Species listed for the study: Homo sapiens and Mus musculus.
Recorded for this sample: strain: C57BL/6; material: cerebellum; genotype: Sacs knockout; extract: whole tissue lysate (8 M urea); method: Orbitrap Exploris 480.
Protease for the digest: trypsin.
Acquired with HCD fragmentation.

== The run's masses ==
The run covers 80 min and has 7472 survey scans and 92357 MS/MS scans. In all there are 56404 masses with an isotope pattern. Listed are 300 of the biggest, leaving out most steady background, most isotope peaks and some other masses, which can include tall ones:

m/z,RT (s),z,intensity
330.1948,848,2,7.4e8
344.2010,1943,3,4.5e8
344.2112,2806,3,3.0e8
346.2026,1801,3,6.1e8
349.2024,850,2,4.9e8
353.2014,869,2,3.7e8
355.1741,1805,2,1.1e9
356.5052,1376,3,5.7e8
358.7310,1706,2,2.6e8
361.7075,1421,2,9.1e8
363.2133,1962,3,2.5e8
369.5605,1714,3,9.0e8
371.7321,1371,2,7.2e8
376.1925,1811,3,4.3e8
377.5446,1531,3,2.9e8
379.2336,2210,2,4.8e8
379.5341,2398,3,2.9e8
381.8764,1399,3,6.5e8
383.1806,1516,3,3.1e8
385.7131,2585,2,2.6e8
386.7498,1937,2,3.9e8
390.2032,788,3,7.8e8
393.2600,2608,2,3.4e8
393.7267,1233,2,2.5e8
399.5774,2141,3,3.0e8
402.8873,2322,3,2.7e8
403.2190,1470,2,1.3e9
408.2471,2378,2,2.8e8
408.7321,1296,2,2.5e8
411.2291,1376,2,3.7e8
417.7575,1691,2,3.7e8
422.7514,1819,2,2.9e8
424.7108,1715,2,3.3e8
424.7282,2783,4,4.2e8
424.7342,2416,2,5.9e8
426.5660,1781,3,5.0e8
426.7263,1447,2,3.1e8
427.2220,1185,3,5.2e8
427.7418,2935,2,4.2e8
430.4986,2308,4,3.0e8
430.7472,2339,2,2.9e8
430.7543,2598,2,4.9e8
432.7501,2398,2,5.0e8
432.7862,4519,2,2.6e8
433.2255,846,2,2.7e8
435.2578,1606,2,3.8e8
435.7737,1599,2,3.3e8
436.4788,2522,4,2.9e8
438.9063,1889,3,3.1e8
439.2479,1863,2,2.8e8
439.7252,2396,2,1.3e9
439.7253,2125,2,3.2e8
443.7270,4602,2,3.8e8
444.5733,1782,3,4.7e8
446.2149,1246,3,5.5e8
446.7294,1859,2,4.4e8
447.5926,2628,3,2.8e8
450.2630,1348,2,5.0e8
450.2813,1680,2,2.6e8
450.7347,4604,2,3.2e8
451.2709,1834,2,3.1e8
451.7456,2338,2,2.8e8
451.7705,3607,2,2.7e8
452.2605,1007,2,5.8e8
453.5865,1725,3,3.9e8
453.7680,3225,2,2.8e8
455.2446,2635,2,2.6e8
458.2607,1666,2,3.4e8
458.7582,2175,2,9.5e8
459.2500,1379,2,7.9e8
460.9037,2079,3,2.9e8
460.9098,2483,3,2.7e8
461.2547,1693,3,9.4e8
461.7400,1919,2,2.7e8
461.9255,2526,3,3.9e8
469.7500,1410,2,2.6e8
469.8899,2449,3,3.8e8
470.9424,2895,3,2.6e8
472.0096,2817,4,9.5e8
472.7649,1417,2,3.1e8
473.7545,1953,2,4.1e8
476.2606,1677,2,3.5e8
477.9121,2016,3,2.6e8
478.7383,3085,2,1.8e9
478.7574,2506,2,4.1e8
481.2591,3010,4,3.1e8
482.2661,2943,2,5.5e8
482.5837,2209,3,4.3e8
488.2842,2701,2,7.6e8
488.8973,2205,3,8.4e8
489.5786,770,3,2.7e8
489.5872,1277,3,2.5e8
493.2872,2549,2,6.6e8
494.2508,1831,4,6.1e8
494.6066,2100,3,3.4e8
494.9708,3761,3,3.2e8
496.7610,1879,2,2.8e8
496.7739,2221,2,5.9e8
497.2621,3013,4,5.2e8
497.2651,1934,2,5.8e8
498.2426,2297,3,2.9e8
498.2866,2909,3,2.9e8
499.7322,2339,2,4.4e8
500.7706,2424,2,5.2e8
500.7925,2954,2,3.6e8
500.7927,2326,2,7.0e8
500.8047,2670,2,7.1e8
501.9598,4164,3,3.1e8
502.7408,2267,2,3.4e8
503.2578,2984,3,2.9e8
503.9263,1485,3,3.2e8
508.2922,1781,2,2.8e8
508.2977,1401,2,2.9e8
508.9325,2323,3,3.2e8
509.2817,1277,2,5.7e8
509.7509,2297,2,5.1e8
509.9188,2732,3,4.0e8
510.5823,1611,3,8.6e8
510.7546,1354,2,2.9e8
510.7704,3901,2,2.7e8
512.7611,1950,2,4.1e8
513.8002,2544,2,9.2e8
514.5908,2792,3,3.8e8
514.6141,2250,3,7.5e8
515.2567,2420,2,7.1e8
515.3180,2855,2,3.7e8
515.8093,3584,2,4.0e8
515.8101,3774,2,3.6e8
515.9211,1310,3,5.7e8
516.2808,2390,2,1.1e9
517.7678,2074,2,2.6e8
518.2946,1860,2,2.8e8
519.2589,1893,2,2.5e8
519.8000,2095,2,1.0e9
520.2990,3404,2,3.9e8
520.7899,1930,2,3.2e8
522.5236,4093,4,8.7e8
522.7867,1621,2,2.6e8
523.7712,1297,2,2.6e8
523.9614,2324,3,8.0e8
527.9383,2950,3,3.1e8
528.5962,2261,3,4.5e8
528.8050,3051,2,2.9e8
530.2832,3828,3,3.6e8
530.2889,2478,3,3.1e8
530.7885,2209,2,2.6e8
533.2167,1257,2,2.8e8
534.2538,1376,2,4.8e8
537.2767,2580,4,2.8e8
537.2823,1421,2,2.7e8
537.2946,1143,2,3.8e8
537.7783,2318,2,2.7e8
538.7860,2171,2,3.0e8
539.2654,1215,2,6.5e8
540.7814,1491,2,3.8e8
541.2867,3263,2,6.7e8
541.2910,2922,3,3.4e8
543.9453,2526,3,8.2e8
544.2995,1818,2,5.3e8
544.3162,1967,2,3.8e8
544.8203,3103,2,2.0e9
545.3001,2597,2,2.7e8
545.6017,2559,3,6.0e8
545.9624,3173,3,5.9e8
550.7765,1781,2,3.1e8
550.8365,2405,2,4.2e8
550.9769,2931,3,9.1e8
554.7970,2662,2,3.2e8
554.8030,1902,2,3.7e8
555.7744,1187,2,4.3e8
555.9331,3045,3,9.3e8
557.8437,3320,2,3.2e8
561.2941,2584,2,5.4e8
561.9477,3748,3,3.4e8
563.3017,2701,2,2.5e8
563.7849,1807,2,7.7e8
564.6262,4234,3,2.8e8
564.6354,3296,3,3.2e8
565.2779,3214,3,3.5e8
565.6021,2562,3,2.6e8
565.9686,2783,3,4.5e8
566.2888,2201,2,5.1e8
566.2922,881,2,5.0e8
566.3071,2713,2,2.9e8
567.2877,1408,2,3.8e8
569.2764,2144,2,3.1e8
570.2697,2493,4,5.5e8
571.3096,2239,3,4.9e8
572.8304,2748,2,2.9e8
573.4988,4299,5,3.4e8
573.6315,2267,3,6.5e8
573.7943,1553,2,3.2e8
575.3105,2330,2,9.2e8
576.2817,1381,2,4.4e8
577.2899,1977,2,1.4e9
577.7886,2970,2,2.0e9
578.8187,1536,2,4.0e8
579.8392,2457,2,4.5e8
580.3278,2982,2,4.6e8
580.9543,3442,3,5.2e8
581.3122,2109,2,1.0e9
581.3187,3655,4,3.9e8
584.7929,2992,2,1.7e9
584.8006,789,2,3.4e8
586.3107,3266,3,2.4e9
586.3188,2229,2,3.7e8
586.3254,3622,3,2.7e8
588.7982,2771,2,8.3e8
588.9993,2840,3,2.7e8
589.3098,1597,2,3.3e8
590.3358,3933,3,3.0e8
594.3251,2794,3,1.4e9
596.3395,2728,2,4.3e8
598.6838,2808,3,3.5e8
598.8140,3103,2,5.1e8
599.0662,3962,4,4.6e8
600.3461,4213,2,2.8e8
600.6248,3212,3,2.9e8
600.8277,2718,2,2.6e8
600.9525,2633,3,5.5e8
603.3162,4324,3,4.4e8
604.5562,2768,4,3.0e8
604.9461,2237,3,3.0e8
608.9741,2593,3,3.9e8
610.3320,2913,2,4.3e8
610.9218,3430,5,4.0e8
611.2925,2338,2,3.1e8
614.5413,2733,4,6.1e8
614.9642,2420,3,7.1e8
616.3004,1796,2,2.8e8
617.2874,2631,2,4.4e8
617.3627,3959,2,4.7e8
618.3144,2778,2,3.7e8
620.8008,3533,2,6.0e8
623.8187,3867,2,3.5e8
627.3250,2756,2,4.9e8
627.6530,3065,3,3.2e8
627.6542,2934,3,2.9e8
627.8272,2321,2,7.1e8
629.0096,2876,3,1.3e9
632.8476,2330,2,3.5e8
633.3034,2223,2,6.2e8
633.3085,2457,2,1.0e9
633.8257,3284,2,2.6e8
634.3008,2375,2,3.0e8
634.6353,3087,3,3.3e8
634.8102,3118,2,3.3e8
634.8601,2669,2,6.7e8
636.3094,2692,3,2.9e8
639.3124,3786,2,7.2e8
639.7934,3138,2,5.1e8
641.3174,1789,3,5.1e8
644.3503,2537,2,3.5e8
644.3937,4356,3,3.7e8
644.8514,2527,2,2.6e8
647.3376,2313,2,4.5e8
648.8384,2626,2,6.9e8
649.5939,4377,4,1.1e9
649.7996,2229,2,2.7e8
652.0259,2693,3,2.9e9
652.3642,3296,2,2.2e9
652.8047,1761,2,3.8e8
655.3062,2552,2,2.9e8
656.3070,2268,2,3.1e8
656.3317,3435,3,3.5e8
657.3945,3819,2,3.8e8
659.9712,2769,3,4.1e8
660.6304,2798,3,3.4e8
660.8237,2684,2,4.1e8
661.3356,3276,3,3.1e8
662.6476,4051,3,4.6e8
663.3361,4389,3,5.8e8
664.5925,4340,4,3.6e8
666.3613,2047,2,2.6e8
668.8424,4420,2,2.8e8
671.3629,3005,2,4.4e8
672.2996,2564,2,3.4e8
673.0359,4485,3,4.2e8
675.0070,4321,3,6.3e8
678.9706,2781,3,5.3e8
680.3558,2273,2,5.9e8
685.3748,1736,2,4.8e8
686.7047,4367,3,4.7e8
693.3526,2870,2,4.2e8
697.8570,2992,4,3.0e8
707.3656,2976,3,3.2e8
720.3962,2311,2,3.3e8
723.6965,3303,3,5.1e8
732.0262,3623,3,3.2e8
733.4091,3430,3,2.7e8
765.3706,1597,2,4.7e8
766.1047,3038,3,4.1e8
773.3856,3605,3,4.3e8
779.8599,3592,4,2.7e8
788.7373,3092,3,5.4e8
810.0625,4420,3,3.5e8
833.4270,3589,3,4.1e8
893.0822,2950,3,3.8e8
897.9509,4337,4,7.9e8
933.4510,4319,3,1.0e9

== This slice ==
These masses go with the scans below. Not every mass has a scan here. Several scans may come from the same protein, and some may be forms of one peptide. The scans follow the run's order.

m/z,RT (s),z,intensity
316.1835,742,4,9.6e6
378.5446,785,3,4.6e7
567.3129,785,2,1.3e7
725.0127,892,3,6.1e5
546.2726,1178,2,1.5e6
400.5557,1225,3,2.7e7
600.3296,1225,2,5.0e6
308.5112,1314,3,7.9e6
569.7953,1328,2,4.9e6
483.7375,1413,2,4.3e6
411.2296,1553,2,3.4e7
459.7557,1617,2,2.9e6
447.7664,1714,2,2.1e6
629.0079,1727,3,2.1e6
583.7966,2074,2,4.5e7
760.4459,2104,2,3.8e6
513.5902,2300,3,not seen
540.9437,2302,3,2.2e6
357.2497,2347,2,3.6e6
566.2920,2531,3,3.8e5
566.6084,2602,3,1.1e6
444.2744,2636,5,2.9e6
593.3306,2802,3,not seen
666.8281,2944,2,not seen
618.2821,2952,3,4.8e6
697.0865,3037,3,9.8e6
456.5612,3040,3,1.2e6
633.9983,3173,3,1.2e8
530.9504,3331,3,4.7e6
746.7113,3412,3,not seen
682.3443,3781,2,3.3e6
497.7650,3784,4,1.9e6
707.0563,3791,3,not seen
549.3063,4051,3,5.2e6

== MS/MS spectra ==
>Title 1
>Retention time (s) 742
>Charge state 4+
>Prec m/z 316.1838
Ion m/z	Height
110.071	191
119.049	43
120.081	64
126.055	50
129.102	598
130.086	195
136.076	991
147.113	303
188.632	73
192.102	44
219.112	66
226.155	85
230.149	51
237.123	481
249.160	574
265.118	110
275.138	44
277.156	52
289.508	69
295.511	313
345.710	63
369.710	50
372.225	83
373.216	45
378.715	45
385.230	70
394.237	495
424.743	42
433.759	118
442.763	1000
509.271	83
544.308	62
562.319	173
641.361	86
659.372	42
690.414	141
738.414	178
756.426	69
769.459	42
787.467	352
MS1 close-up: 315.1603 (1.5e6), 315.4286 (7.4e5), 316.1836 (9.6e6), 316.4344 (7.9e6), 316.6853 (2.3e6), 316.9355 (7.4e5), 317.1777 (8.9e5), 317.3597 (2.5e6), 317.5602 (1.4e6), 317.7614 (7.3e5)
Fragment annotation: y1-18 129.102; y1-17 130.086; imm. Y 136.076; y1 147.113; y3(2+) 188.632; internal PK 226.155; internal TK 230.149; a2 237.123; internal YI-28 249.160; b2 265.118; internal YI 277.156; y8(3+) 295.511; y6(2+) 345.710; y7-18(2+) 385.230; y7(2+) 394.237; y8-18(2+) 433.759; y8(2+) 442.763; internal PPKGE 509.271; y5-18 544.308; y5 562.319; internal PKGETK 641.361; y6 690.414; y7-18 769.459; y7 787.467
Peptide call: TYIPPKGETKK
Assignment confidence: firm
Not ruled out: none
Source protein: High mobility group protein B1 (Hmgb1, P63158) (or a close relative)

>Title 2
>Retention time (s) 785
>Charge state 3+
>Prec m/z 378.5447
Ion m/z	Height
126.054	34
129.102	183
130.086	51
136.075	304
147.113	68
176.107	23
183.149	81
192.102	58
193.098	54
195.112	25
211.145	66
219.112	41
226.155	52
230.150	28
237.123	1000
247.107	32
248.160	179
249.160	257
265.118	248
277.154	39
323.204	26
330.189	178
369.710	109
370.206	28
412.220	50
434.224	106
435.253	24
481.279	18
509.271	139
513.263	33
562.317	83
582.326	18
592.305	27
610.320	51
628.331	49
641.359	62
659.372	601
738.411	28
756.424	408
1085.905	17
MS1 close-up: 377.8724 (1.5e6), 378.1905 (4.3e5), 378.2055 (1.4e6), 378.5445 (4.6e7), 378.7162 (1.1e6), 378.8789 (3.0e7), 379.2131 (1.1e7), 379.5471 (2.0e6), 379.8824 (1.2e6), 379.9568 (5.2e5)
Against scan 1, this peptide measures about 128.09 Da lighter. Recurring here: that scan's b2 and y1. Moved by the same mass, divided by the ion's charge: that scan's y5 to 434.224 (y4 here), y6 to 562.317 (y5 here), y7 to 659.372 (y6 here), y7(2+) to 330.189 (y6(2+) here).
Fragment annotation: y1-18 129.102; y1-17 130.086; imm. Y 136.075; y1 147.113; internal IP-28 183.149; internal PP 195.112; internal IP 211.145; internal PK 226.155; y2-18 230.150; a2 237.123; b2-18 247.107; y2 248.160; internal YI-28 249.160; b2 265.118; internal YI 277.154; y6(2+) 330.189; y7-18(2+) 369.710; internal PKGE 412.220; y4 434.224; internal PPKGE 509.271; internal PKGET 513.263; y5 562.317; internal PPKGET 610.320; y6-18 641.359; y6 659.372; y7-18 738.411; y7 756.424
Peptide call: TYIPPKGETK
Assignment confidence: firm
Not ruled out: none
Source protein: High mobility group protein B1 (Hmgb1, P63158) (or a close relative)

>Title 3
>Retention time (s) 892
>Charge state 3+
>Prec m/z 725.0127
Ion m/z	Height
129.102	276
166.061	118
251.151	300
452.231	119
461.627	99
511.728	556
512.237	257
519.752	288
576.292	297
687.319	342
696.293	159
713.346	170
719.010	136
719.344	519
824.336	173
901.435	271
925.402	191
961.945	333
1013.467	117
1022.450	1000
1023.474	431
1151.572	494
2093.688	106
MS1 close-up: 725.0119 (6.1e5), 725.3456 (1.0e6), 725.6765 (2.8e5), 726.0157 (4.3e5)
Fragment annotation: b2 251.151; y3 452.231; y8(2+) 511.728; b9(2+) 512.237; b10(2+) 576.292; y17(3+) 687.319; y5 696.293; precursor-18(3+) 719.010; precursor-17(3+) 719.344; y7 925.402; y16(2+) 961.945; y8 1022.450; b9 1023.474; b10 1151.572
Peptide call: IHVDRGSEEKPTQEN[+0.9840]NYR
Assignment confidence: fair
Not ruled out: IHVDRGSEEKPTQENN[+0.9840]YR [speculative]
The site of the modification is ambiguous.
Source protein: Sodium-dependent phosphate transporter 2 (Slc20a2, Q80UP8)

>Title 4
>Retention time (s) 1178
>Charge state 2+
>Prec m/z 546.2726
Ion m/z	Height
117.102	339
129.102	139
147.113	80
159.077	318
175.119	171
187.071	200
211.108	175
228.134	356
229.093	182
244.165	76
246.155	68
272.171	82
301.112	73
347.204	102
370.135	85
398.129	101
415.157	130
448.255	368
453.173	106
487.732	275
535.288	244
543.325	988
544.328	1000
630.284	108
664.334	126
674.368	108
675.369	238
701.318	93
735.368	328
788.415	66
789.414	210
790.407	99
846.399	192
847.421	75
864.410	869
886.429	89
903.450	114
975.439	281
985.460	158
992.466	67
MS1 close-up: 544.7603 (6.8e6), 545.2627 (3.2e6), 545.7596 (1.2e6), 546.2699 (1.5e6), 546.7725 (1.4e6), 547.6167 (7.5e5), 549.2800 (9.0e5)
Fragment annotation: y1-18 129.102; y1 147.113; b2-17 211.108; b2 228.134; y4 448.255; y9-18(2+) 487.732; y5 535.288; y6 664.334; y7 735.368; y8-18 846.399; y8 864.410; y9-17 975.439; y9 992.466
Peptide call: VQEAESPGFK
Assignment confidence: firm
Not ruled out: none
Source protein: Sodium-dependent phosphate transporter 2 (Slc20a2, Q80UP8)
Apparently also in the isolation window: DANNMPVTAR (2+), giving y1 175.119; b2 187.071; y2 246.155; b3 301.112; y3 347.204; b4 415.157; y5 543.325; y6 674.368

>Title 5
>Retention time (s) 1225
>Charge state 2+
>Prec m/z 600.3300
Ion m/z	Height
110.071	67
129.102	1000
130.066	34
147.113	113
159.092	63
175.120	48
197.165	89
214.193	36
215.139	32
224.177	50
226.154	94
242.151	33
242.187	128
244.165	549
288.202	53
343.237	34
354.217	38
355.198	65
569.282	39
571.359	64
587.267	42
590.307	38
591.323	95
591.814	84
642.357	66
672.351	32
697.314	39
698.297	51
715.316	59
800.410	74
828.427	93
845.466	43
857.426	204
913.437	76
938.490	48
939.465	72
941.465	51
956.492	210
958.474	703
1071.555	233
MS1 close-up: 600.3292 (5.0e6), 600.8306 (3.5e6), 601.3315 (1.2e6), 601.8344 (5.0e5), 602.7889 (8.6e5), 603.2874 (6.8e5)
Fragment annotation: y1-18 129.102; y1 147.113; imm. W 159.092; a2 214.193; internal LT 215.139; b2-18 224.177; y2-18 226.154; b2 242.187; y2 244.165; b3 343.237; y3-17 355.198; precursor-18(2+) 591.323; precursor-17(2+) 591.814; b7 642.357; y5 672.351; y7 800.410; b8 828.427; y8 857.426; b9-18 938.490; b9-17 939.465; y9-17 941.465; b9 956.492; y9 958.474; y10 1071.555
Peptide call: KLTGGANWQPK
Assignment confidence: firm
Not ruled out: none
Source protein: Clathrin coat assembly protein AP180 (Snap91, Q61548)

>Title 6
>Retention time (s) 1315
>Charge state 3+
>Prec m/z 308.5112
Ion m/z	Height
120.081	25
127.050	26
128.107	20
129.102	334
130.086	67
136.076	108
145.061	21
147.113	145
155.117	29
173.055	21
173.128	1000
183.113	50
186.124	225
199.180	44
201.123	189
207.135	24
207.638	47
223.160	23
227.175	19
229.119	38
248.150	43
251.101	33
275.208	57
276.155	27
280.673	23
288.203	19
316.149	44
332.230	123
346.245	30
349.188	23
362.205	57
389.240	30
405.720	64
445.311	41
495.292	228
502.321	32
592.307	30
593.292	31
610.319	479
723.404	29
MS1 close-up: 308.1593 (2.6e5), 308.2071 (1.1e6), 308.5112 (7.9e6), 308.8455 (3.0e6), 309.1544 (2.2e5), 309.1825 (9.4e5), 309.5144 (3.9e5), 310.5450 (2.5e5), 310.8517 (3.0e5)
Fragment annotation: y1-18 129.102; y1-17 130.086; imm. Y 136.076; y1 147.113; a2 173.128; b2-18 183.113; internal GK 186.124; b2 201.123; internal LD 229.119; y4(2+) 248.150; y2 275.208; internal SLD 316.149; y3 332.230; internal YGK 349.188; y6(2+) 362.205; y7(2+) 405.720; y4 495.292; y5-17 593.292; y5 610.319; y6 723.404
Peptide call: LSLDYGKK
Assignment confidence: firm
Not ruled out: none
Source protein: Tubulin alpha-8 chain (Tuba8, Q9JJZ2)

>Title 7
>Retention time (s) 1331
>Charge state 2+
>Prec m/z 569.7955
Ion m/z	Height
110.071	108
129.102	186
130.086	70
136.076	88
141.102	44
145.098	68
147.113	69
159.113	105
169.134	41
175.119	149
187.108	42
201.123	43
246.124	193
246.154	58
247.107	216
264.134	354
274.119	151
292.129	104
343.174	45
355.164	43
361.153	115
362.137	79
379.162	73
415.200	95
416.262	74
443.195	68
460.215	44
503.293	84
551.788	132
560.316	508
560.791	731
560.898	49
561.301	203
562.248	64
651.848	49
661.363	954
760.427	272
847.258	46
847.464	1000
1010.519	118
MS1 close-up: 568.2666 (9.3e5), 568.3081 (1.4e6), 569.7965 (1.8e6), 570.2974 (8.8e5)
Fragment annotation: imm. Y 136.076; internal SV-28 159.113; y1 175.119; internal SV 187.108; internal VT 201.123; y2 246.154; a2 264.134; b2-18 274.119; b2 292.129; b3-18 361.153; b3-17 362.137; b3 379.162; y4 416.262; b4-18 460.215; y5 503.293; y6 560.316; precursor-18(2+) 560.791; b5-17 562.248; y7 661.363; y8 760.427; y9 847.464; y10 1010.519
Peptide call: QYSVTGSAVAR
Assignment confidence: firm
Not ruled out: none
Source protein: Clathrin coat assembly protein AP180 (Snap91, Q61548)

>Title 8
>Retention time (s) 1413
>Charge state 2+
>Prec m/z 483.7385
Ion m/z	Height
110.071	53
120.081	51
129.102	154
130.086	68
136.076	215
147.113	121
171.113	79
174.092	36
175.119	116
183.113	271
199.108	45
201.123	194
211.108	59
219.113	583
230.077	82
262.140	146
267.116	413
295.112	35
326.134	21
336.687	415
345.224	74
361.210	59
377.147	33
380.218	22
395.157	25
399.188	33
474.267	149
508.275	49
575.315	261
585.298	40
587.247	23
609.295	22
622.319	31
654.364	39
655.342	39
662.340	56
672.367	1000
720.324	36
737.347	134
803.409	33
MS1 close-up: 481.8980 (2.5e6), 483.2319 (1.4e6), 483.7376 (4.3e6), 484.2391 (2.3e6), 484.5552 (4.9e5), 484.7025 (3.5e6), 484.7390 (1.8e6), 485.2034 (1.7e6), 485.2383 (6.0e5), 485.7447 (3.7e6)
Fragment annotation: imm. Y 136.076; internal AV 171.113; y1 175.119; internal PT 199.108; a2 267.116; b2 295.112; y6(2+) 336.687; y3 345.224; internal PTEA 399.188; y4 474.267; y5 575.315; y6-17 655.342; y6 672.367; y7 803.409
Peptide call: YMPTEAVR
Assignment confidence: firm
Not ruled out: none
Source protein: Isoform 2 of Voltage-gated potassium channel KCNC1 (Kcnc1, P15388-3) (or a close relative)

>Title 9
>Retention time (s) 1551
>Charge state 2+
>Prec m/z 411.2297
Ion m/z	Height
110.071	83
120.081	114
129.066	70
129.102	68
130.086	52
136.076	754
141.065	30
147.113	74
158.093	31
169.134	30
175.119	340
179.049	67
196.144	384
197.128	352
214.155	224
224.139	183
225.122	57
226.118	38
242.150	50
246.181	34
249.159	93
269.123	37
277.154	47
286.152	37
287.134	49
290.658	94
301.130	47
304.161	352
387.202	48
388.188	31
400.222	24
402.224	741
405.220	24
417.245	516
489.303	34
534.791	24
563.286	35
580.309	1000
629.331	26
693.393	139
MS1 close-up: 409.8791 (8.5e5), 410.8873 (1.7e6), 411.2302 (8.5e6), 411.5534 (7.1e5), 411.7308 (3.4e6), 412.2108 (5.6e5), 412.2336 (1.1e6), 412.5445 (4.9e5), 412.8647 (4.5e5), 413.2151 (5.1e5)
Fragment annotation: b2 129.066; imm. Y 136.076; y1-17 158.093; y1 175.119; a3 214.155; b3-18 224.139; b3 242.150; internal LY-28 249.159; internal LY 277.154; y4(2+) 290.658; b4-18 387.202; y3-17 400.222; precursor-18(2+) 402.224; y3 417.245; y4-17 563.286; y4 580.309; b6-18 629.331; y5 693.393
Peptide call: GALYELR
Assignment confidence: tentative
Not ruled out: GALYLER [speculative]
These differ by one swap of neighbours.
Source protein: Protein APCDD1-like (APCDD1L, Q8NCL9, Homo sapiens), if the peptide is right

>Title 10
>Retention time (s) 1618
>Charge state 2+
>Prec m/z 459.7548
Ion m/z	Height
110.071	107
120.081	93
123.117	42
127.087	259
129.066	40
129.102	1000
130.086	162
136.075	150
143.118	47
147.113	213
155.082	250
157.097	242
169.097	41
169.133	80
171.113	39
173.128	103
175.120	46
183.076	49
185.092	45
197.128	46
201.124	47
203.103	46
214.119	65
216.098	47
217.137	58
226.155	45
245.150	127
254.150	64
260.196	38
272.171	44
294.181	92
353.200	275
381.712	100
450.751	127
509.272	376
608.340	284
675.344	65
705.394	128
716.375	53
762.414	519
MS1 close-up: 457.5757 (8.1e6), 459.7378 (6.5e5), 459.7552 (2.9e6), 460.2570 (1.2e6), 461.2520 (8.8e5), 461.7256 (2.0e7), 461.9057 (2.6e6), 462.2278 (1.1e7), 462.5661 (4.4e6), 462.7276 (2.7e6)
Fragment annotation: imm. F 120.081; internal GP-28 127.087; a2 129.102; y1-17 130.086; y1 147.113; internal GP 155.082; b2 157.097; internal PV-28 169.133; internal PV 197.128; b3 214.119; internal SQ 216.098; internal VGP 254.150; y2 294.181; y6(2+) 353.200; y7(2+) 381.712; precursor-18(2+) 450.751; y4 509.272; y5 608.340; y6 705.394; y7 762.414
Peptide call: GVGPVSQFK
Assignment confidence: firm
Not ruled out: none
Source protein: Rho GTPase-activating protein 21 (Arhgap21, Q6DFV3)

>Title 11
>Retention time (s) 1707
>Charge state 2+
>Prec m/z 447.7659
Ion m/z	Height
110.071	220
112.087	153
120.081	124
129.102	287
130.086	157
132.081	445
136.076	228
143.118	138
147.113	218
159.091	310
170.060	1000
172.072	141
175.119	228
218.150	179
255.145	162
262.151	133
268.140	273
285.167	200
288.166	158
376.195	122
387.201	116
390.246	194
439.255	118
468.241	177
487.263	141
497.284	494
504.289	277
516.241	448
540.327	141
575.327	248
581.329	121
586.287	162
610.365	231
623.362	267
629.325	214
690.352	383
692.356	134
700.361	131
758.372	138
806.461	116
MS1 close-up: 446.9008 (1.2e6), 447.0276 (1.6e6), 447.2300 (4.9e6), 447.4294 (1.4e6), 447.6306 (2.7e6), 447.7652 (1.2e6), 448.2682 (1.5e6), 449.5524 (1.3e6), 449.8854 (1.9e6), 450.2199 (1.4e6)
Fragment annotation: imm. R-17 112.087; y1 175.119; y2-17 255.145; precursor-17(2+) 439.255; y4 497.284; b5 623.362
Peptide call: RLQPQPR
Assignment confidence: tentative
Not ruled out: RQLPQPR [speculative]
These differ by one swap of neighbours.
Source protein: Protein APCDD1-like (APCDD1L, Q8NCL9, Homo sapiens), if the peptide is right
Apparently also in the isolation window: ERTEIELSYAK (3+), giving y1 147.113; y2 218.150; b3 387.201; b4 516.241; y5 581.329; b5 629.325; b6 758.372

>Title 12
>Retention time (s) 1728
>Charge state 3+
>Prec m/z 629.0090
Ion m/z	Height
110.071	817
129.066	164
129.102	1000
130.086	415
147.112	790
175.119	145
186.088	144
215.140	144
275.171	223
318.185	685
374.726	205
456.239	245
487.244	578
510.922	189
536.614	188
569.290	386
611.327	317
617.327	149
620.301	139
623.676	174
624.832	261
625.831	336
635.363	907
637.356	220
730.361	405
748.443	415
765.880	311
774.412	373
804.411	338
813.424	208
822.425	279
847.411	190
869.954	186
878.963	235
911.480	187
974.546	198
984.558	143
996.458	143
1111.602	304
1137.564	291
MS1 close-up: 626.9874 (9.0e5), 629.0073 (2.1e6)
Fragment annotation: imm. H 110.071; y1-18 129.102; y1-17 130.086; y1 147.112; internal TL 215.140; b5(2+) 318.185; b6(2+) 374.726; y7(2+) 456.239; y9(2+) 569.290; b10(2+) 624.832; y10(2+) 625.831; b5 635.363; y5 637.356; b6 748.443; y6 774.412; b13-18(2+) 804.411; b13(2+) 813.424; b14(2+) 869.954; y7 911.480; b8 974.546; b9 1111.602; y9 1137.564
Peptide call: RLIHDLPEHHFETLK
Assignment confidence: firm
Not ruled out: none
Source protein: Rho GTPase-activating protein 21 (Arhgap21, Q6DFV3)

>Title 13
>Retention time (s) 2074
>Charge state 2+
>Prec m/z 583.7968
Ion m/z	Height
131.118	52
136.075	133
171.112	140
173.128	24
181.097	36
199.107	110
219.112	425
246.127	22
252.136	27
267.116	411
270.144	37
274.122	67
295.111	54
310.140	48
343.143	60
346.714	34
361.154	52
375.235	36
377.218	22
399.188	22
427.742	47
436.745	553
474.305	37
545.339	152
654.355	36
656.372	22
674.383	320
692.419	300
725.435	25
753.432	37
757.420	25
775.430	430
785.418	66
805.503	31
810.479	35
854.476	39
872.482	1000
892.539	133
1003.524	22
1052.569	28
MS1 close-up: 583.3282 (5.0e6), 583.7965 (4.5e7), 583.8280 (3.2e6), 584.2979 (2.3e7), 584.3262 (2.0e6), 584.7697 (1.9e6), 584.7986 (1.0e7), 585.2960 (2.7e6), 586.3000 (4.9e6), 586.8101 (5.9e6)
Against scan 8, the neutral mass is about 200.12 Da heavier. Recurring here: scan 8's b2. Shifted by that mass: scan 8's y1 to 375.235 (y3 here), y3 to 545.339 (y5 here), y4 to 674.383 (y6 here), y5 to 775.430 (y7 here), y6 to 872.482 (y8 here).
Fragment annotation: imm. Y 136.075; internal AV 171.112; internal PT-18 181.097; internal PT 199.107; a2 267.116; b2 295.111; y3 375.235; internal PTEA 399.188; y8-18(2+) 427.742; y8(2+) 436.745; y4 474.305; y5 545.339; internal PTEAVR 654.355; y6-18 656.372; y6 674.383; y7-18 757.420; y7 775.430; y8-18 854.476; y8 872.482; y9 1003.524
Peptide call: YMPTEAVRVT
Assignment confidence: firm
Not ruled out: none
Source protein: Isoform 2 of Voltage-gated potassium channel KCNC1 (Kcnc1, P15388-3) (or a close relative)
Apparently also in the isolation window: LC[+57.0215]SIPIHGIR (2+), giving b2 274.122; b3 361.154; y6 692.419; y7 805.503; y8 892.539; y9 1052.569

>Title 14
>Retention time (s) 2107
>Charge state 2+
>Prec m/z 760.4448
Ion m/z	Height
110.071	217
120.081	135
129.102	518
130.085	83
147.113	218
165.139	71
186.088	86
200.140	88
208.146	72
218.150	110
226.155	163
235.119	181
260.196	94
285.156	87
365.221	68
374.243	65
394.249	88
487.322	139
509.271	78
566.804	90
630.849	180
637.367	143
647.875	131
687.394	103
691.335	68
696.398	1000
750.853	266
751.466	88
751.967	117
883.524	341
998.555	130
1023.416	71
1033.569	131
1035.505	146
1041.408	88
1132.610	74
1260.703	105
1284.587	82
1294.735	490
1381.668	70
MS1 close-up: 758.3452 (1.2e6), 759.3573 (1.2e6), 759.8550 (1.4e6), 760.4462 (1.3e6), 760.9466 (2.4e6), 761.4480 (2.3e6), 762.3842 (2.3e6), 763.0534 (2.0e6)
Fragment annotation: y1-18 129.102; y1-17 130.085; y1 147.113; internal AK 200.140; b2-18 208.146; b2 226.155; y2 260.196; y3 374.243; b4 394.249; y4 487.322; internal PPAKD 509.271; b12(2+) 630.849; b6 637.367; y12(2+) 647.875; b13(2+) 687.394; y13(2+) 696.398; y8 883.524; y9 998.555; b10 1033.569; b12 1260.703; y12 1294.735
Peptide call: KPPAKDPLADLNIK
Assignment confidence: firm
Not ruled out: none
Source protein: Clathrin coat assembly protein AP180 (Snap91, Q61548)

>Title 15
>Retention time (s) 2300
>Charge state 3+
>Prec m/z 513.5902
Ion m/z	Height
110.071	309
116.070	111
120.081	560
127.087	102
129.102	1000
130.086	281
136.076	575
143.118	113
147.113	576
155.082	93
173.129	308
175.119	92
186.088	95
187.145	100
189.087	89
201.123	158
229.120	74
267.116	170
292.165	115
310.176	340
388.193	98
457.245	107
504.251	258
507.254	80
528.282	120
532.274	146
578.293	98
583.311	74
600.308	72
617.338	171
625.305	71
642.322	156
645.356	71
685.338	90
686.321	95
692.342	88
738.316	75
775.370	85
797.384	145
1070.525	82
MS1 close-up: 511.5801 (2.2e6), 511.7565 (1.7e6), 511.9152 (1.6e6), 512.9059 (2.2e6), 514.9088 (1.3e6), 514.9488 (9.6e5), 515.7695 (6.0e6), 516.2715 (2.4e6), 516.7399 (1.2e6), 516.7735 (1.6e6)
Fragment annotation: imm. H 110.071; y1 175.119; a2 229.120; b7-18(2+) 388.193; y4 504.251; b4 507.254; b5 578.293; y5-17 600.308; y5 617.338; b6 692.342; b7-18 775.370
Peptide call: [+42.0106]-VDHLANTEINSQR
Assignment confidence: firm
Not ruled out: none
Source protein: Pleckstrin homology domain-containing family F member 1 (Plekhf1, Q3TB82)

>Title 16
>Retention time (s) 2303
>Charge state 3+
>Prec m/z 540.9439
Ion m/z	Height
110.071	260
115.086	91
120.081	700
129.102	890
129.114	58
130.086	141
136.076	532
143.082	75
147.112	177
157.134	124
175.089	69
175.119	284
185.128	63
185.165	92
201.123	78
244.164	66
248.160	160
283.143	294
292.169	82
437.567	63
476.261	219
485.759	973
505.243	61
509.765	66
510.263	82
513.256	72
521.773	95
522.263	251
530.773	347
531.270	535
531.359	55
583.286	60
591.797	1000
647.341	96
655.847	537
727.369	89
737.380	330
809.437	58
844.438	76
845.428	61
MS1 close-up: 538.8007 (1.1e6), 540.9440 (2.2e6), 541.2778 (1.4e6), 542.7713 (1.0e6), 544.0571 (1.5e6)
Fragment annotation: imm. F 120.081; imm. R 129.114; imm. Y 136.076; y1 175.119; a2 283.143; y10(3+) 437.567; y7(2+) 485.759; y9-17(2+) 583.286; y9(2+) 591.797; y10(2+) 655.847; y5 727.369; y11(2+) 737.380
Peptide call: FYKPDSRLEFYR
Assignment confidence: firm
Not ruled out: none
Source protein: Large ribosomal subunit protein uL3m (Mrpl3, Q99N95)

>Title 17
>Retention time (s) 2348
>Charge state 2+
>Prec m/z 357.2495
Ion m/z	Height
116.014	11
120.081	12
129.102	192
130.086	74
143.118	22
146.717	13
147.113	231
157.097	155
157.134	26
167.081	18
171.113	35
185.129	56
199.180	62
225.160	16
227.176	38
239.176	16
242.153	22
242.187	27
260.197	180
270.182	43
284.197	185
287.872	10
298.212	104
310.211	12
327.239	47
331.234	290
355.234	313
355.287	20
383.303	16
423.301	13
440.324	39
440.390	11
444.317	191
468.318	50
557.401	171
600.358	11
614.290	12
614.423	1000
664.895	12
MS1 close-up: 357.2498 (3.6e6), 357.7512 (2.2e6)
Fragment annotation: a2 129.102; y1-17 130.086; internal GL-28 143.118; y1 147.113; b2 157.097; internal IA-28 157.134; internal GL 171.113; internal IA 185.129; internal LI-28 199.180; internal LI 227.176; a3 242.187; y2 260.197; b3 270.182; internal GLI 284.197; internal LIA 298.212; y3 331.234; internal GLIA 355.234; y4 444.317; y5 557.401; y6 614.423
Peptide call: VGLIALK
Assignment confidence: firm
Not ruled out: none
Source protein: Large ribosomal subunit protein uL3m (Mrpl3, Q99N95)

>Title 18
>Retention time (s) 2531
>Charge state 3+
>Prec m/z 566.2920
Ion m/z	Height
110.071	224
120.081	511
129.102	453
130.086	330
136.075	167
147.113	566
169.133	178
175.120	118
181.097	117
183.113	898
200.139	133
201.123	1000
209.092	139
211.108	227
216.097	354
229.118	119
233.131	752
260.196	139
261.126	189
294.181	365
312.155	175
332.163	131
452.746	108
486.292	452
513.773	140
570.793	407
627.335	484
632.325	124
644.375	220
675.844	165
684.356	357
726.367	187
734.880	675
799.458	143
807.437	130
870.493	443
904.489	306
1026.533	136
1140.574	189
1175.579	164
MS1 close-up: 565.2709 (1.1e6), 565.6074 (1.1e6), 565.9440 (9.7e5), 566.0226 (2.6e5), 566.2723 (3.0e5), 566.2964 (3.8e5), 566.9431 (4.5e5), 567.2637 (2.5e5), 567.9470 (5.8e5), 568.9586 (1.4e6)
Fragment annotation: imm. F 120.081; y1-18 129.102; y1-17 130.086; imm. Y 136.075; y1 147.113; a2 201.123; b2-18 211.108; internal TN 216.097; b2 229.118; y2 294.181; b3-18 312.155; y8(2+) 513.773; y9(2+) 570.793; y10(2+) 627.335; y11-17(2+) 675.844; y11(2+) 684.356; y12-17(2+) 726.367; y12(2+) 734.880; y8 1026.533; y9 1140.574
Peptide call: EVTNLNAYRENVFK
Assignment confidence: firm
Not ruled out: none
Source protein: Acidic leucine-rich nuclear phosphoprotein 32 family member A (Anp32a, O35381)

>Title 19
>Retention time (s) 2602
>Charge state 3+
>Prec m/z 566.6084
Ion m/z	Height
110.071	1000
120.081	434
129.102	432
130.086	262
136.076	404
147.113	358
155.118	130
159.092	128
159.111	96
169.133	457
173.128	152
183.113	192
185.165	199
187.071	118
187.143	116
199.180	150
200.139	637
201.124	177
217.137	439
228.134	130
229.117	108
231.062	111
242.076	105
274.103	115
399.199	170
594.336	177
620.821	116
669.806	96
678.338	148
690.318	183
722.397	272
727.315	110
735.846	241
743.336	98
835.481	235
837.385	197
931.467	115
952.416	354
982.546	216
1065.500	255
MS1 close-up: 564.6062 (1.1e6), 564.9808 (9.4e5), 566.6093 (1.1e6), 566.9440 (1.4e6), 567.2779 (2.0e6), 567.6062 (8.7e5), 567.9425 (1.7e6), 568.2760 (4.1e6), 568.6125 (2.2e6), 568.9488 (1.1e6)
Fragment annotation: imm. F 120.081; y1-18 129.102; y1-17 130.086; imm. Y 136.076; y1 147.113; a2 200.139; b2 228.134; y4 594.336; y9(2+) 620.821; y10(2+) 678.338; y5 722.397; y11(2+) 735.846; y6 835.481; y7 982.546
Peptide call: NLDDEEFLQQYRK
Assignment confidence: firm
Not ruled out: none
Source protein: Phosducin-like protein (Pdcl, Q9DBX2)

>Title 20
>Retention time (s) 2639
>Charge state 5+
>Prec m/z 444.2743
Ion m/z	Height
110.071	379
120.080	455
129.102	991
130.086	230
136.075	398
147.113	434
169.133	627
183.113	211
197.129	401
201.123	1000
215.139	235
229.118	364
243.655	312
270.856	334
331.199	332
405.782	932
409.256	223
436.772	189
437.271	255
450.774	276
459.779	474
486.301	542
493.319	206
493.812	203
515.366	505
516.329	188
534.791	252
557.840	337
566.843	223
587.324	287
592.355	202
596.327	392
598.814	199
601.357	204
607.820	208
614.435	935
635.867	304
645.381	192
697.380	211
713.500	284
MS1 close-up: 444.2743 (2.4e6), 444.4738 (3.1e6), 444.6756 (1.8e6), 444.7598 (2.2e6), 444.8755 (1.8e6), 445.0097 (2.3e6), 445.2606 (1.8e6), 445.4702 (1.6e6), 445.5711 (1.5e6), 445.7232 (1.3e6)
Fragment annotation: imm. H 110.071; y1-18 129.102; y1-17 130.086; y1 147.113; internal PV-28 169.133; b2-18 183.113; internal PV 197.129; b2 201.123; internal TL 215.139; y7(3+) 270.856; y7(2+) 405.782; b7(2+) 409.256; b8-18(2+) 450.774; b8(2+) 459.779; y4 515.366; b10-18(2+) 557.840; b10(2+) 566.843; b11-18(2+) 601.357; y5 614.435; y6 713.500
Peptide call: LSRLPLHTLTSSTPVVLVRK
Assignment confidence: firm
Not ruled out: none
Source protein: Transmembrane protein 11, mitochondrial (Tmem11, Q8BK08)

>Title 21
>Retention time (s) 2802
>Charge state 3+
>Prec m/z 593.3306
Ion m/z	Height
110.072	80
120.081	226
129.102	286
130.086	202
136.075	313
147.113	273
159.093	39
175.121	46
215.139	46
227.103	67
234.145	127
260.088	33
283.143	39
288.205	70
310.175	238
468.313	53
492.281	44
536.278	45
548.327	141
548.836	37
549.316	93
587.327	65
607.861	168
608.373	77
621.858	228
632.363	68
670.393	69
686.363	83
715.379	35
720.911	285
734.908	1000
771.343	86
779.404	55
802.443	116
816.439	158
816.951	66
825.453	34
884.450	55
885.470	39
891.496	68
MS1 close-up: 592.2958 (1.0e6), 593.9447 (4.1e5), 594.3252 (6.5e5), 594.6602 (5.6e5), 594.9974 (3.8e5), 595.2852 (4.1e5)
Fragment annotation: imm. F 120.081; y1-18 129.102; y1-17 130.086; imm. Y 136.075; y1 147.113; internal PE 227.103; y2 310.175; b8(2+) 468.313; y4 536.278; b9(2+) 548.327; precursor-18(3+) 587.327; b10(2+) 621.858; b11(2+) 670.393; b12(2+) 734.908; b13(2+) 816.439
Peptide call: IRRIPLSVC[+57.0215]FPEYK
Assignment confidence: good
Not ruled out: none
Source protein: Guanine nucleotide-binding protein G(z) subunit alpha (Gnaz, O70443)

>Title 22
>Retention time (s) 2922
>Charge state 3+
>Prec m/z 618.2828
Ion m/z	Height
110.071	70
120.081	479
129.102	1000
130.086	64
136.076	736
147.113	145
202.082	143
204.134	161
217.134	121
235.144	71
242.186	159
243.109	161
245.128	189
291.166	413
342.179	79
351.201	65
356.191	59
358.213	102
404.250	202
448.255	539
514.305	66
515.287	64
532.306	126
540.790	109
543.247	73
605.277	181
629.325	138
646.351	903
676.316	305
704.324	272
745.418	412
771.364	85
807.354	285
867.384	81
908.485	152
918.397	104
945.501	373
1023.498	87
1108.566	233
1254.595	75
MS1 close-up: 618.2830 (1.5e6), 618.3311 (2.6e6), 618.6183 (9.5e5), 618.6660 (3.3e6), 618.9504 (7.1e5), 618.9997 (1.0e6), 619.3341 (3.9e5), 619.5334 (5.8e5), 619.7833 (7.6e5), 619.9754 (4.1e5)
Fragment annotation: imm. F 120.081; y1-18 129.102; y1-17 130.086; y1 147.113; b2 202.082; internal NLN 342.179; b5 543.247; y5 605.277; y6 676.316; b7 771.364; y7 807.354
Peptide call: SNLNNIDFQMAAEEEK
Assignment confidence: good
Not ruled out: none
Source protein: Adenylosuccinate lyase (Adsl, P54822)
Apparently also in the isolation window: LKPFLGSSDYVNQISGK (3+), giving y2 204.134; b2 242.186; y3 291.166; y4 404.250; y5 532.306; y6 646.351; y7 745.418; y8 908.485; b9 945.501; b10 1108.566; y12 1254.595

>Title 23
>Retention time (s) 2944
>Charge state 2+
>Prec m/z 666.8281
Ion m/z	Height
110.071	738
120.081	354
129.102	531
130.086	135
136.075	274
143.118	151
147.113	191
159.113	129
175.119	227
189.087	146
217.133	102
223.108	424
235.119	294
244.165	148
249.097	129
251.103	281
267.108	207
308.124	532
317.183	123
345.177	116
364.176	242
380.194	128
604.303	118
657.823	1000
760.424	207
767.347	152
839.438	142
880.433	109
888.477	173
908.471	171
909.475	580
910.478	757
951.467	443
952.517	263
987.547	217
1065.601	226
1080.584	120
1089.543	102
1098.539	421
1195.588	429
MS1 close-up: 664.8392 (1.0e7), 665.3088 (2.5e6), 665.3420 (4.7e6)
Fragment annotation: imm. H 110.071; imm. F 120.081; imm. Y 136.075; y1 175.119; b2 235.119; b3-18 364.176; precursor-18(2+) 657.823; y6 767.347; y7 880.433; y8 951.467; y9 1098.539; y10 1195.588
Peptide call: HPFALYGWGER
Assignment confidence: firm
Not ruled out: none
Source protein: Centriole, cilia and spindle-associated protein (Ccsap, Q8QZT2)

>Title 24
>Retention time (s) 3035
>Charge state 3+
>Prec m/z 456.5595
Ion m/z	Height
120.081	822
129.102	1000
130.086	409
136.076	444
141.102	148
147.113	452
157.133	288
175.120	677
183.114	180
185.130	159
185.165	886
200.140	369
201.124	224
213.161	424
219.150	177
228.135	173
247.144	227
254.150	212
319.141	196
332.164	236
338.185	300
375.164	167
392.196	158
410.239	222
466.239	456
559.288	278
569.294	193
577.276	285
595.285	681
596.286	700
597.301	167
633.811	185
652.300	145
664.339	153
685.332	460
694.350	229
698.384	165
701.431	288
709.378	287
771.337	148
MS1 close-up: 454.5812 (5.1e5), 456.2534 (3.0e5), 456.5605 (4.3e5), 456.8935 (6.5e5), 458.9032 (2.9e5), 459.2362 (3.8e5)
Fragment annotation: imm. Y 136.076; a2 157.133; y1 175.120; b2 185.130; b3 332.164; y2 338.185; y3 466.239; b5 559.288; y4-18 577.276; y4 595.285; y5 694.350
Peptide call: AIM[+15.9949]NLDVEQYR
Assignment confidence: firm
Not ruled out: none
Source protein: Glycerol-3-phosphate dehydrogenase, mitochondrial (Gpd2, Q64521)

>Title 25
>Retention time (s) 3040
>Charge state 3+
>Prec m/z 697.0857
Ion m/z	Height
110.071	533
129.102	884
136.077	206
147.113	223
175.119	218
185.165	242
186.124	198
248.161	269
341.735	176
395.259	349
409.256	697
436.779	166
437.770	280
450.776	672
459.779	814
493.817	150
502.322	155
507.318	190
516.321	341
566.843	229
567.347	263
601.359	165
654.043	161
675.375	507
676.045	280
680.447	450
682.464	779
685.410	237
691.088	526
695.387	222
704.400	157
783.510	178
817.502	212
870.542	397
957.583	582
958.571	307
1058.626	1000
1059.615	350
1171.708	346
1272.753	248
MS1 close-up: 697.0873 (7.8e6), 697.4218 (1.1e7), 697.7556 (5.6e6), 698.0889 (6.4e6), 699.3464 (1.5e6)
Against scan 20, the neutral mass is about 128.10 Da lighter. The peaks in common include scan 20's b7(2+), b8(2+) and b10(2+). Moved by the same mass, divided by the ion's charge: that scan's y7(2+) to 341.735 (y6(2+) here).
Fragment annotation: imm. H 110.071; y1 175.119; y6(2+) 341.735; b7(2+) 409.256; b8-18(2+) 450.776; b8(2+) 459.779; b9-18(2+) 507.318; b9(2+) 516.321; b10(2+) 566.843; b10(2+) iso1 567.347; b11-18(2+) 601.359; b6 680.447; y6 682.464; precursor-18(3+) 691.088; b13(2+) 704.400; y7 783.510; b7 817.502; y8 870.542; y9 957.583; y10 1058.626; y11 1171.708; y12 1272.753
Peptide call: LSRLPLHTLTSSTPVVLVR
Assignment confidence: firm
Not ruled out: none
Source protein: Transmembrane protein 11, mitochondrial (Tmem11, Q8BK08)

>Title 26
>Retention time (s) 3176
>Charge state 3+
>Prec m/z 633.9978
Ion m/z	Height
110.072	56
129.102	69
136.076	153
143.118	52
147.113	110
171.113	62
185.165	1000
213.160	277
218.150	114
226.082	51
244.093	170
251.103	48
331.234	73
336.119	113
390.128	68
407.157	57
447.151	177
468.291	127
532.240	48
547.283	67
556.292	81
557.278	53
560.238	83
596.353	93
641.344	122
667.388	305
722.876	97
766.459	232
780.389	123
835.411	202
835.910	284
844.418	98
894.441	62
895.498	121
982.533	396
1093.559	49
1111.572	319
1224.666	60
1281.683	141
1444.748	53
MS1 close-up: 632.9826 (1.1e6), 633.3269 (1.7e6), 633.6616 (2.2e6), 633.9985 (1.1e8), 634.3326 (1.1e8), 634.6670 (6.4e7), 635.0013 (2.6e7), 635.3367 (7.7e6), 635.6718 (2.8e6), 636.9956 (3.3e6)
Fragment annotation: imm. H 110.072; y1-18 129.102; imm. Y 136.076; internal GL-28 143.118; y1 147.113; internal GL 171.113; a2 185.165; b2 213.160; y2 218.150; internal QD 244.093; y3 331.234; internal DYG 336.119; internal QDY 407.157; y4 468.291; y10-18(2+) 547.283; y10(2+) 556.292; y5 596.353; y12(2+) 641.344; y6 667.388; y13(2+) 722.876; y7 766.459; y14(2+) 780.389; y15-18(2+) 835.411; y15-17(2+) 835.910; y15(2+) 844.418; y8 895.498; y9 982.533; y10-18 1093.559; y10 1111.572; y11 1224.666; y12 1281.683; y13 1444.748
Peptide call: LVQDYGLESEVAQHLAK
Assignment confidence: firm
Not ruled out: none
Source protein: Glycerol-3-phosphate dehydrogenase, mitochondrial (Gpd2, Q64521)

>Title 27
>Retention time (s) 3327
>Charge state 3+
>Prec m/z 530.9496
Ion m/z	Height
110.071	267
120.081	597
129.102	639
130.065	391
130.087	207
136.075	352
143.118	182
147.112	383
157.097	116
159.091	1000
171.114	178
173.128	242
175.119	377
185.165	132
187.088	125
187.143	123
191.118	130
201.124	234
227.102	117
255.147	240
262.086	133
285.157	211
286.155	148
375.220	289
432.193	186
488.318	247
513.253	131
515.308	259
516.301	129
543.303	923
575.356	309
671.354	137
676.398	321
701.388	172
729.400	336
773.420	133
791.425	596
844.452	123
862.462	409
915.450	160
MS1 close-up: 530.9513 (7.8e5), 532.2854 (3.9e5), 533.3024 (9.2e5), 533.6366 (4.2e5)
Fragment annotation: imm. F 120.081; imm. W 159.091; internal SI-28 173.128; y1 175.119; internal SI 201.124; y4 488.318; a5 515.308; b5 543.303; y5 575.356; y6 676.398; y7-18 773.420; y7 791.425; y8-18 844.452; y8 862.462; b8 915.450
Peptide call: RAFPAWADTSILSR
Assignment confidence: firm
Not ruled out: none
Source protein: Methylmalonate-semialdehyde/malonate-semialdehyde dehydrogenase [acylating], mitochondrial (Aldh6a1, Q9EQ20)

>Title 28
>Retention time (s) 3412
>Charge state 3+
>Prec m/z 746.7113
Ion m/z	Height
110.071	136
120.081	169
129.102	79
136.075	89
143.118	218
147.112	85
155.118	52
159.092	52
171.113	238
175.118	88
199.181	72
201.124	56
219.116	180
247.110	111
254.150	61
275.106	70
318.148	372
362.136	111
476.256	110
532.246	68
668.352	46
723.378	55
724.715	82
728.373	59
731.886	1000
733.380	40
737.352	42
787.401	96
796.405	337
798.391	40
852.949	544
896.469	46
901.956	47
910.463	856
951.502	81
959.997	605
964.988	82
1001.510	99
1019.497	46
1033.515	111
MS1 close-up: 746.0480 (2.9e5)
Fragment annotation: imm. Y 136.075; a2 143.118; b2 171.113; y1 175.118; internal TV 201.124; internal VM[+15.9949]-28 219.116; internal VM[+15.9949] 247.110; b3-64 254.150; b3 318.148; internal M[+15.9949]VD 362.136; y8(2+) 476.256; b5 532.246; precursor-64(3+) 724.715; y13(2+) 731.886; y14-18(2+) 787.401; y14(2+) 796.405; y15(2+) 852.949; y16-17(2+) 901.956; y16(2+) 910.463; y8 951.502; y17(2+) 959.997; y18-64(2+) 1001.510; y18(2+) 1033.515
Peptide call: AVM[+15.9949]VDLEPTVVDEVRAGTYR at M+2
Assignment confidence: good
Not ruled out: none
Source protein: Tubulin alpha-8 chain (Tuba8, Q9JJZ2)

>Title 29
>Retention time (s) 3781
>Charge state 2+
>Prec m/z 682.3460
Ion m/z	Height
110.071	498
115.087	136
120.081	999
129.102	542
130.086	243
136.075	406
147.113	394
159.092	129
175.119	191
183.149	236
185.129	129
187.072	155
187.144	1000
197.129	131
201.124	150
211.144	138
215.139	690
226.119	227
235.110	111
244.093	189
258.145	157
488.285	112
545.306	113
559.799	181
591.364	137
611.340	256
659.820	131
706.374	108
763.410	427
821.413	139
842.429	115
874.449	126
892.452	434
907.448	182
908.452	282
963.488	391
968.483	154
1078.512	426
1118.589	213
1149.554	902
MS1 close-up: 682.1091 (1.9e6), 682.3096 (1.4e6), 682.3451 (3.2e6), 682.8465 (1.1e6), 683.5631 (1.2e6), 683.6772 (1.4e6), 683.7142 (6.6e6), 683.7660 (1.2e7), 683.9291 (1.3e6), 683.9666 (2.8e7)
Fragment annotation: imm. F 120.081; internal LA 185.129; internal AD 187.072; a2 187.144; b2-18 197.129; b2 215.139; y5 591.364; y7 763.410; y8-18 874.449; y8 892.452; y9 963.488; y10 1078.512; y11 1149.554
Peptide call: TLADAEGDVFRGL
Assignment confidence: firm
Not ruled out: none
Source protein: Methylmalonate-semialdehyde/malonate-semialdehyde dehydrogenase [acylating], mitochondrial (Aldh6a1, Q9EQ20)

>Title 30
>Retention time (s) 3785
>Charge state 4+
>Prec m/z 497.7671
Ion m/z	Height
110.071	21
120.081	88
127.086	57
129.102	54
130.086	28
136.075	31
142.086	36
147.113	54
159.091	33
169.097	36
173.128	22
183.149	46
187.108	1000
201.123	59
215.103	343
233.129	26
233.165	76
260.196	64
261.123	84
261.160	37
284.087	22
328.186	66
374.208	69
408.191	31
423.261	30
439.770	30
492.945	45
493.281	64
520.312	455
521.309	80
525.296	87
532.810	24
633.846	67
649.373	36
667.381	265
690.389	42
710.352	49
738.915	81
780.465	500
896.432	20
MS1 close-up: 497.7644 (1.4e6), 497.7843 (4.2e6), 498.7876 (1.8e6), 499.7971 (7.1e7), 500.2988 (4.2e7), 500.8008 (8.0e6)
Fragment annotation: imm. H 110.071; imm. W 159.091; b3-18 284.087; y7(2+) 439.770; y11(3+) 492.945; y11(3+) iso1 493.281; y12(3+) 525.296; y8(2+) 532.810; y9(2+) 633.846; y10(2+) 690.389; y11(2+) 738.915
Peptide call: EGDLPPLW[+15.9949]WHIVTRPR
Assignment confidence: speculative
Not ruled out: none
Source protein: NADH dehydrogenase [ubiquinone] 1 beta subcomplex subunit 9 (Ndufb9, Q9CQJ8), if the peptide is right

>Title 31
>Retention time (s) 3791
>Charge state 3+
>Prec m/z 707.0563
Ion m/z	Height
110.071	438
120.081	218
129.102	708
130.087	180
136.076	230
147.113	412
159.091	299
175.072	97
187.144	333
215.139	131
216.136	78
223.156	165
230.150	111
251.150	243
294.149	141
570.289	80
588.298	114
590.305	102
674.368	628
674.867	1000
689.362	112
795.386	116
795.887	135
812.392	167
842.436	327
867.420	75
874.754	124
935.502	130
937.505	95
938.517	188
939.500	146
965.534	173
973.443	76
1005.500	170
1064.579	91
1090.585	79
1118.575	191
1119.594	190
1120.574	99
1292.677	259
Fragment annotation: imm. H 110.071; imm. F 120.081; y1-18 129.102; y1-17 130.087; imm. Y 136.076; y1 147.113; a2 223.156; b2 251.150; y5 590.305; y8 965.534; y9 1064.579; y11 1292.677
Peptide call: HLFLTSKPMVYLVNLSEK
Assignment confidence: good
Not ruled out: none
Source protein: Obg-like ATPase 1 (Ola1, Q9CZ30)

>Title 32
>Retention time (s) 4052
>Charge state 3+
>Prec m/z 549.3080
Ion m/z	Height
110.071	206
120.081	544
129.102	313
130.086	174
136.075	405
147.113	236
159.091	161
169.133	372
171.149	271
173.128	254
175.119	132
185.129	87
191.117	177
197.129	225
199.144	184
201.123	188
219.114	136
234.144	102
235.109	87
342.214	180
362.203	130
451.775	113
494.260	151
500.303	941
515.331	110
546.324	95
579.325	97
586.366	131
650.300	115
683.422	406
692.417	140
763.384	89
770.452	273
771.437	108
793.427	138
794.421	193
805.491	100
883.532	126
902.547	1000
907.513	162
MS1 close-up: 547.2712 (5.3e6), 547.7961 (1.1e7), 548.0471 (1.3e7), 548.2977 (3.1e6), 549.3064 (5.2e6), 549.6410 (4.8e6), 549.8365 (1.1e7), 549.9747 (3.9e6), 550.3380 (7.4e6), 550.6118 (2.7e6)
Fragment annotation: imm. Y 136.075; y1 175.119; y6(2+) 342.214; y4 515.331; y5 586.366; b6 650.300; y6 683.422; b7 763.384; y7 770.452; y8 883.532
Peptide call: INAGMYILSPAVLQR
Assignment confidence: firm
Not ruled out: none
Source protein: Mannose-1-phosphate guanylyltransferase catalytic subunit beta (Gmppb, Q8BTZ7)

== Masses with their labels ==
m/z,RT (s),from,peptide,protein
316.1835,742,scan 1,TYIPPKGETKK,Hmgb1 (or a close relative)
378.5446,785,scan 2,TYIPPKGETK,Hmgb1 (or a close relative)
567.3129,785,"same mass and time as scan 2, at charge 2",TYIPPKGETK,Hmgb1 (or a close relative)
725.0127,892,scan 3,IHVDRGSEEKPTQEN[+0.9840]NYR (site uncertain),Slc20a2
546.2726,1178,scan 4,VQEAESPGFK,Slc20a2
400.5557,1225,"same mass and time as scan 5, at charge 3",KLTGGANWQPK,Snap91
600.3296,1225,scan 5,KLTGGANWQPK,Snap91
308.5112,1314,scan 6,LSLDYGKK,Tuba8
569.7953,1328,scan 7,QYSVTGSAVAR,Snap91
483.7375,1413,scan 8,YMPTEAVR,Kcnc1 (or a close relative)
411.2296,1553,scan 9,GALYELR (uncertain),"APCDD1L, if the peptide is right"
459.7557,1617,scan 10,GVGPVSQFK,Arhgap21
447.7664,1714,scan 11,RLQPQPR (uncertain),"APCDD1L, if the peptide is right"
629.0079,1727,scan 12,RLIHDLPEHHFETLK,Arhgap21
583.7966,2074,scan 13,YMPTEAVRVT,Kcnc1 (or a close relative)
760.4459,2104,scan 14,KPPAKDPLADLNIK,Snap91
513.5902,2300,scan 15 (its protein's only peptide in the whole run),[+42.0106]-VDHLANTEINSQR,Plekhf1 (rests on one peptide)
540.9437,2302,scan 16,FYKPDSRLEFYR,Mrpl3
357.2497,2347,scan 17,VGLIALK,Mrpl3
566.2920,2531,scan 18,EVTNLNAYRENVFK,Anp32a
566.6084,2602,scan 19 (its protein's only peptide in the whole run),NLDDEEFLQQYRK,Pdcl (rests on one peptide)
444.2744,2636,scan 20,LSRLPLHTLTSSTPVVLVRK,Tmem11
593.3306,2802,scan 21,IRRIPLSVC[+57.0215]FPEYK,Gnaz
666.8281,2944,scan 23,HPFALYGWGER,Ccsap
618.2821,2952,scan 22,SNLNNIDFQMAAEEEK,Adsl
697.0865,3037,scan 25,LSRLPLHTLTSSTPVVLVR,Tmem11
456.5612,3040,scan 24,AIM[+15.9949]NLDVEQYR,Gpd2
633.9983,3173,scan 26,LVQDYGLESEVAQHLAK,Gpd2
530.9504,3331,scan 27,RAFPAWADTSILSR,Aldh6a1
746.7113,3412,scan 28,AVM[+15.9949]VDLEPTVVDEVRAGTYR at M+2,Tuba8
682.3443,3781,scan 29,TLADAEGDVFRGL,Aldh6a1
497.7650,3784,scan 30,EGDLPPLW[+15.9949]WHIVTRPR (only a guess),"Ndufb9, if the peptide is right"
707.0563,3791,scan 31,HLFLTSKPMVYLVNLSEK,Ola1
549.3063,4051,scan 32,INAGMYILSPAVLQR,Gmppb

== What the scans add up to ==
- Scans 1 and 2: 2 peptides of High mobility group protein B1 (Hmgb1, P63158). These scans cover residues 77-87 of its 215 residues. Each could also come from a close relative.
- Scans 3 and 4: 2 peptides of Sodium-dependent phosphate transporter 2 (Slc20a2, Q80UP8). These scans cover residues 263-272 and 361-378 of its 656 residues.
- Scans 5, 7 and 14: 3 peptides of Clathrin coat assembly protein AP180 (Snap91, Q61548). These scans cover residues 14-24, 786-796 and 885-898 of its 901 residues.
- Scans 6 and 28: 2 peptides of Tubulin alpha-8 chain (Tuba8, Q9JJZ2). These scans cover residues 65-84 and 157-164 of its 449 residues.
- Scans 8 and 13: 2 peptides of Isoform 2 of Voltage-gated potassium channel KCNC1 (Kcnc1, P15388-3). These scans cover residues 576-585 of its 585 residues. Each could also come from a close relative.
- Scans 10 and 12: 2 peptides of Rho GTPase-activating protein 21 (Arhgap21, Q6DFV3). These scans cover residues 570-578 and 1255-1269 of its 1945 residues.
- Scans 16 and 17: 2 peptides of Large ribosomal subunit protein uL3m (Mrpl3, Q99N95). These scans cover residues 97-103 and 155-166 of its 348 residues.
- Scans 20 and 25: 2 peptides of Transmembrane protein 11, mitochondrial (Tmem11, Q8BK08). These scans cover residues 141-160 of its 190 residues.
- Scans 24 and 26: 2 peptides of Glycerol-3-phosphate dehydrogenase, mitochondrial (Gpd2, Q64521). These scans cover residues 125-135 and 483-499 of its 727 residues.
- Scans 27 and 29: 2 peptides of Methylmalonate-semialdehyde/malonate-semialdehyde dehydrogenase [acylating], mitochondrial (Aldh6a1, Q9EQ20). These scans cover residues 88-101 and 130-142 of its 535 residues.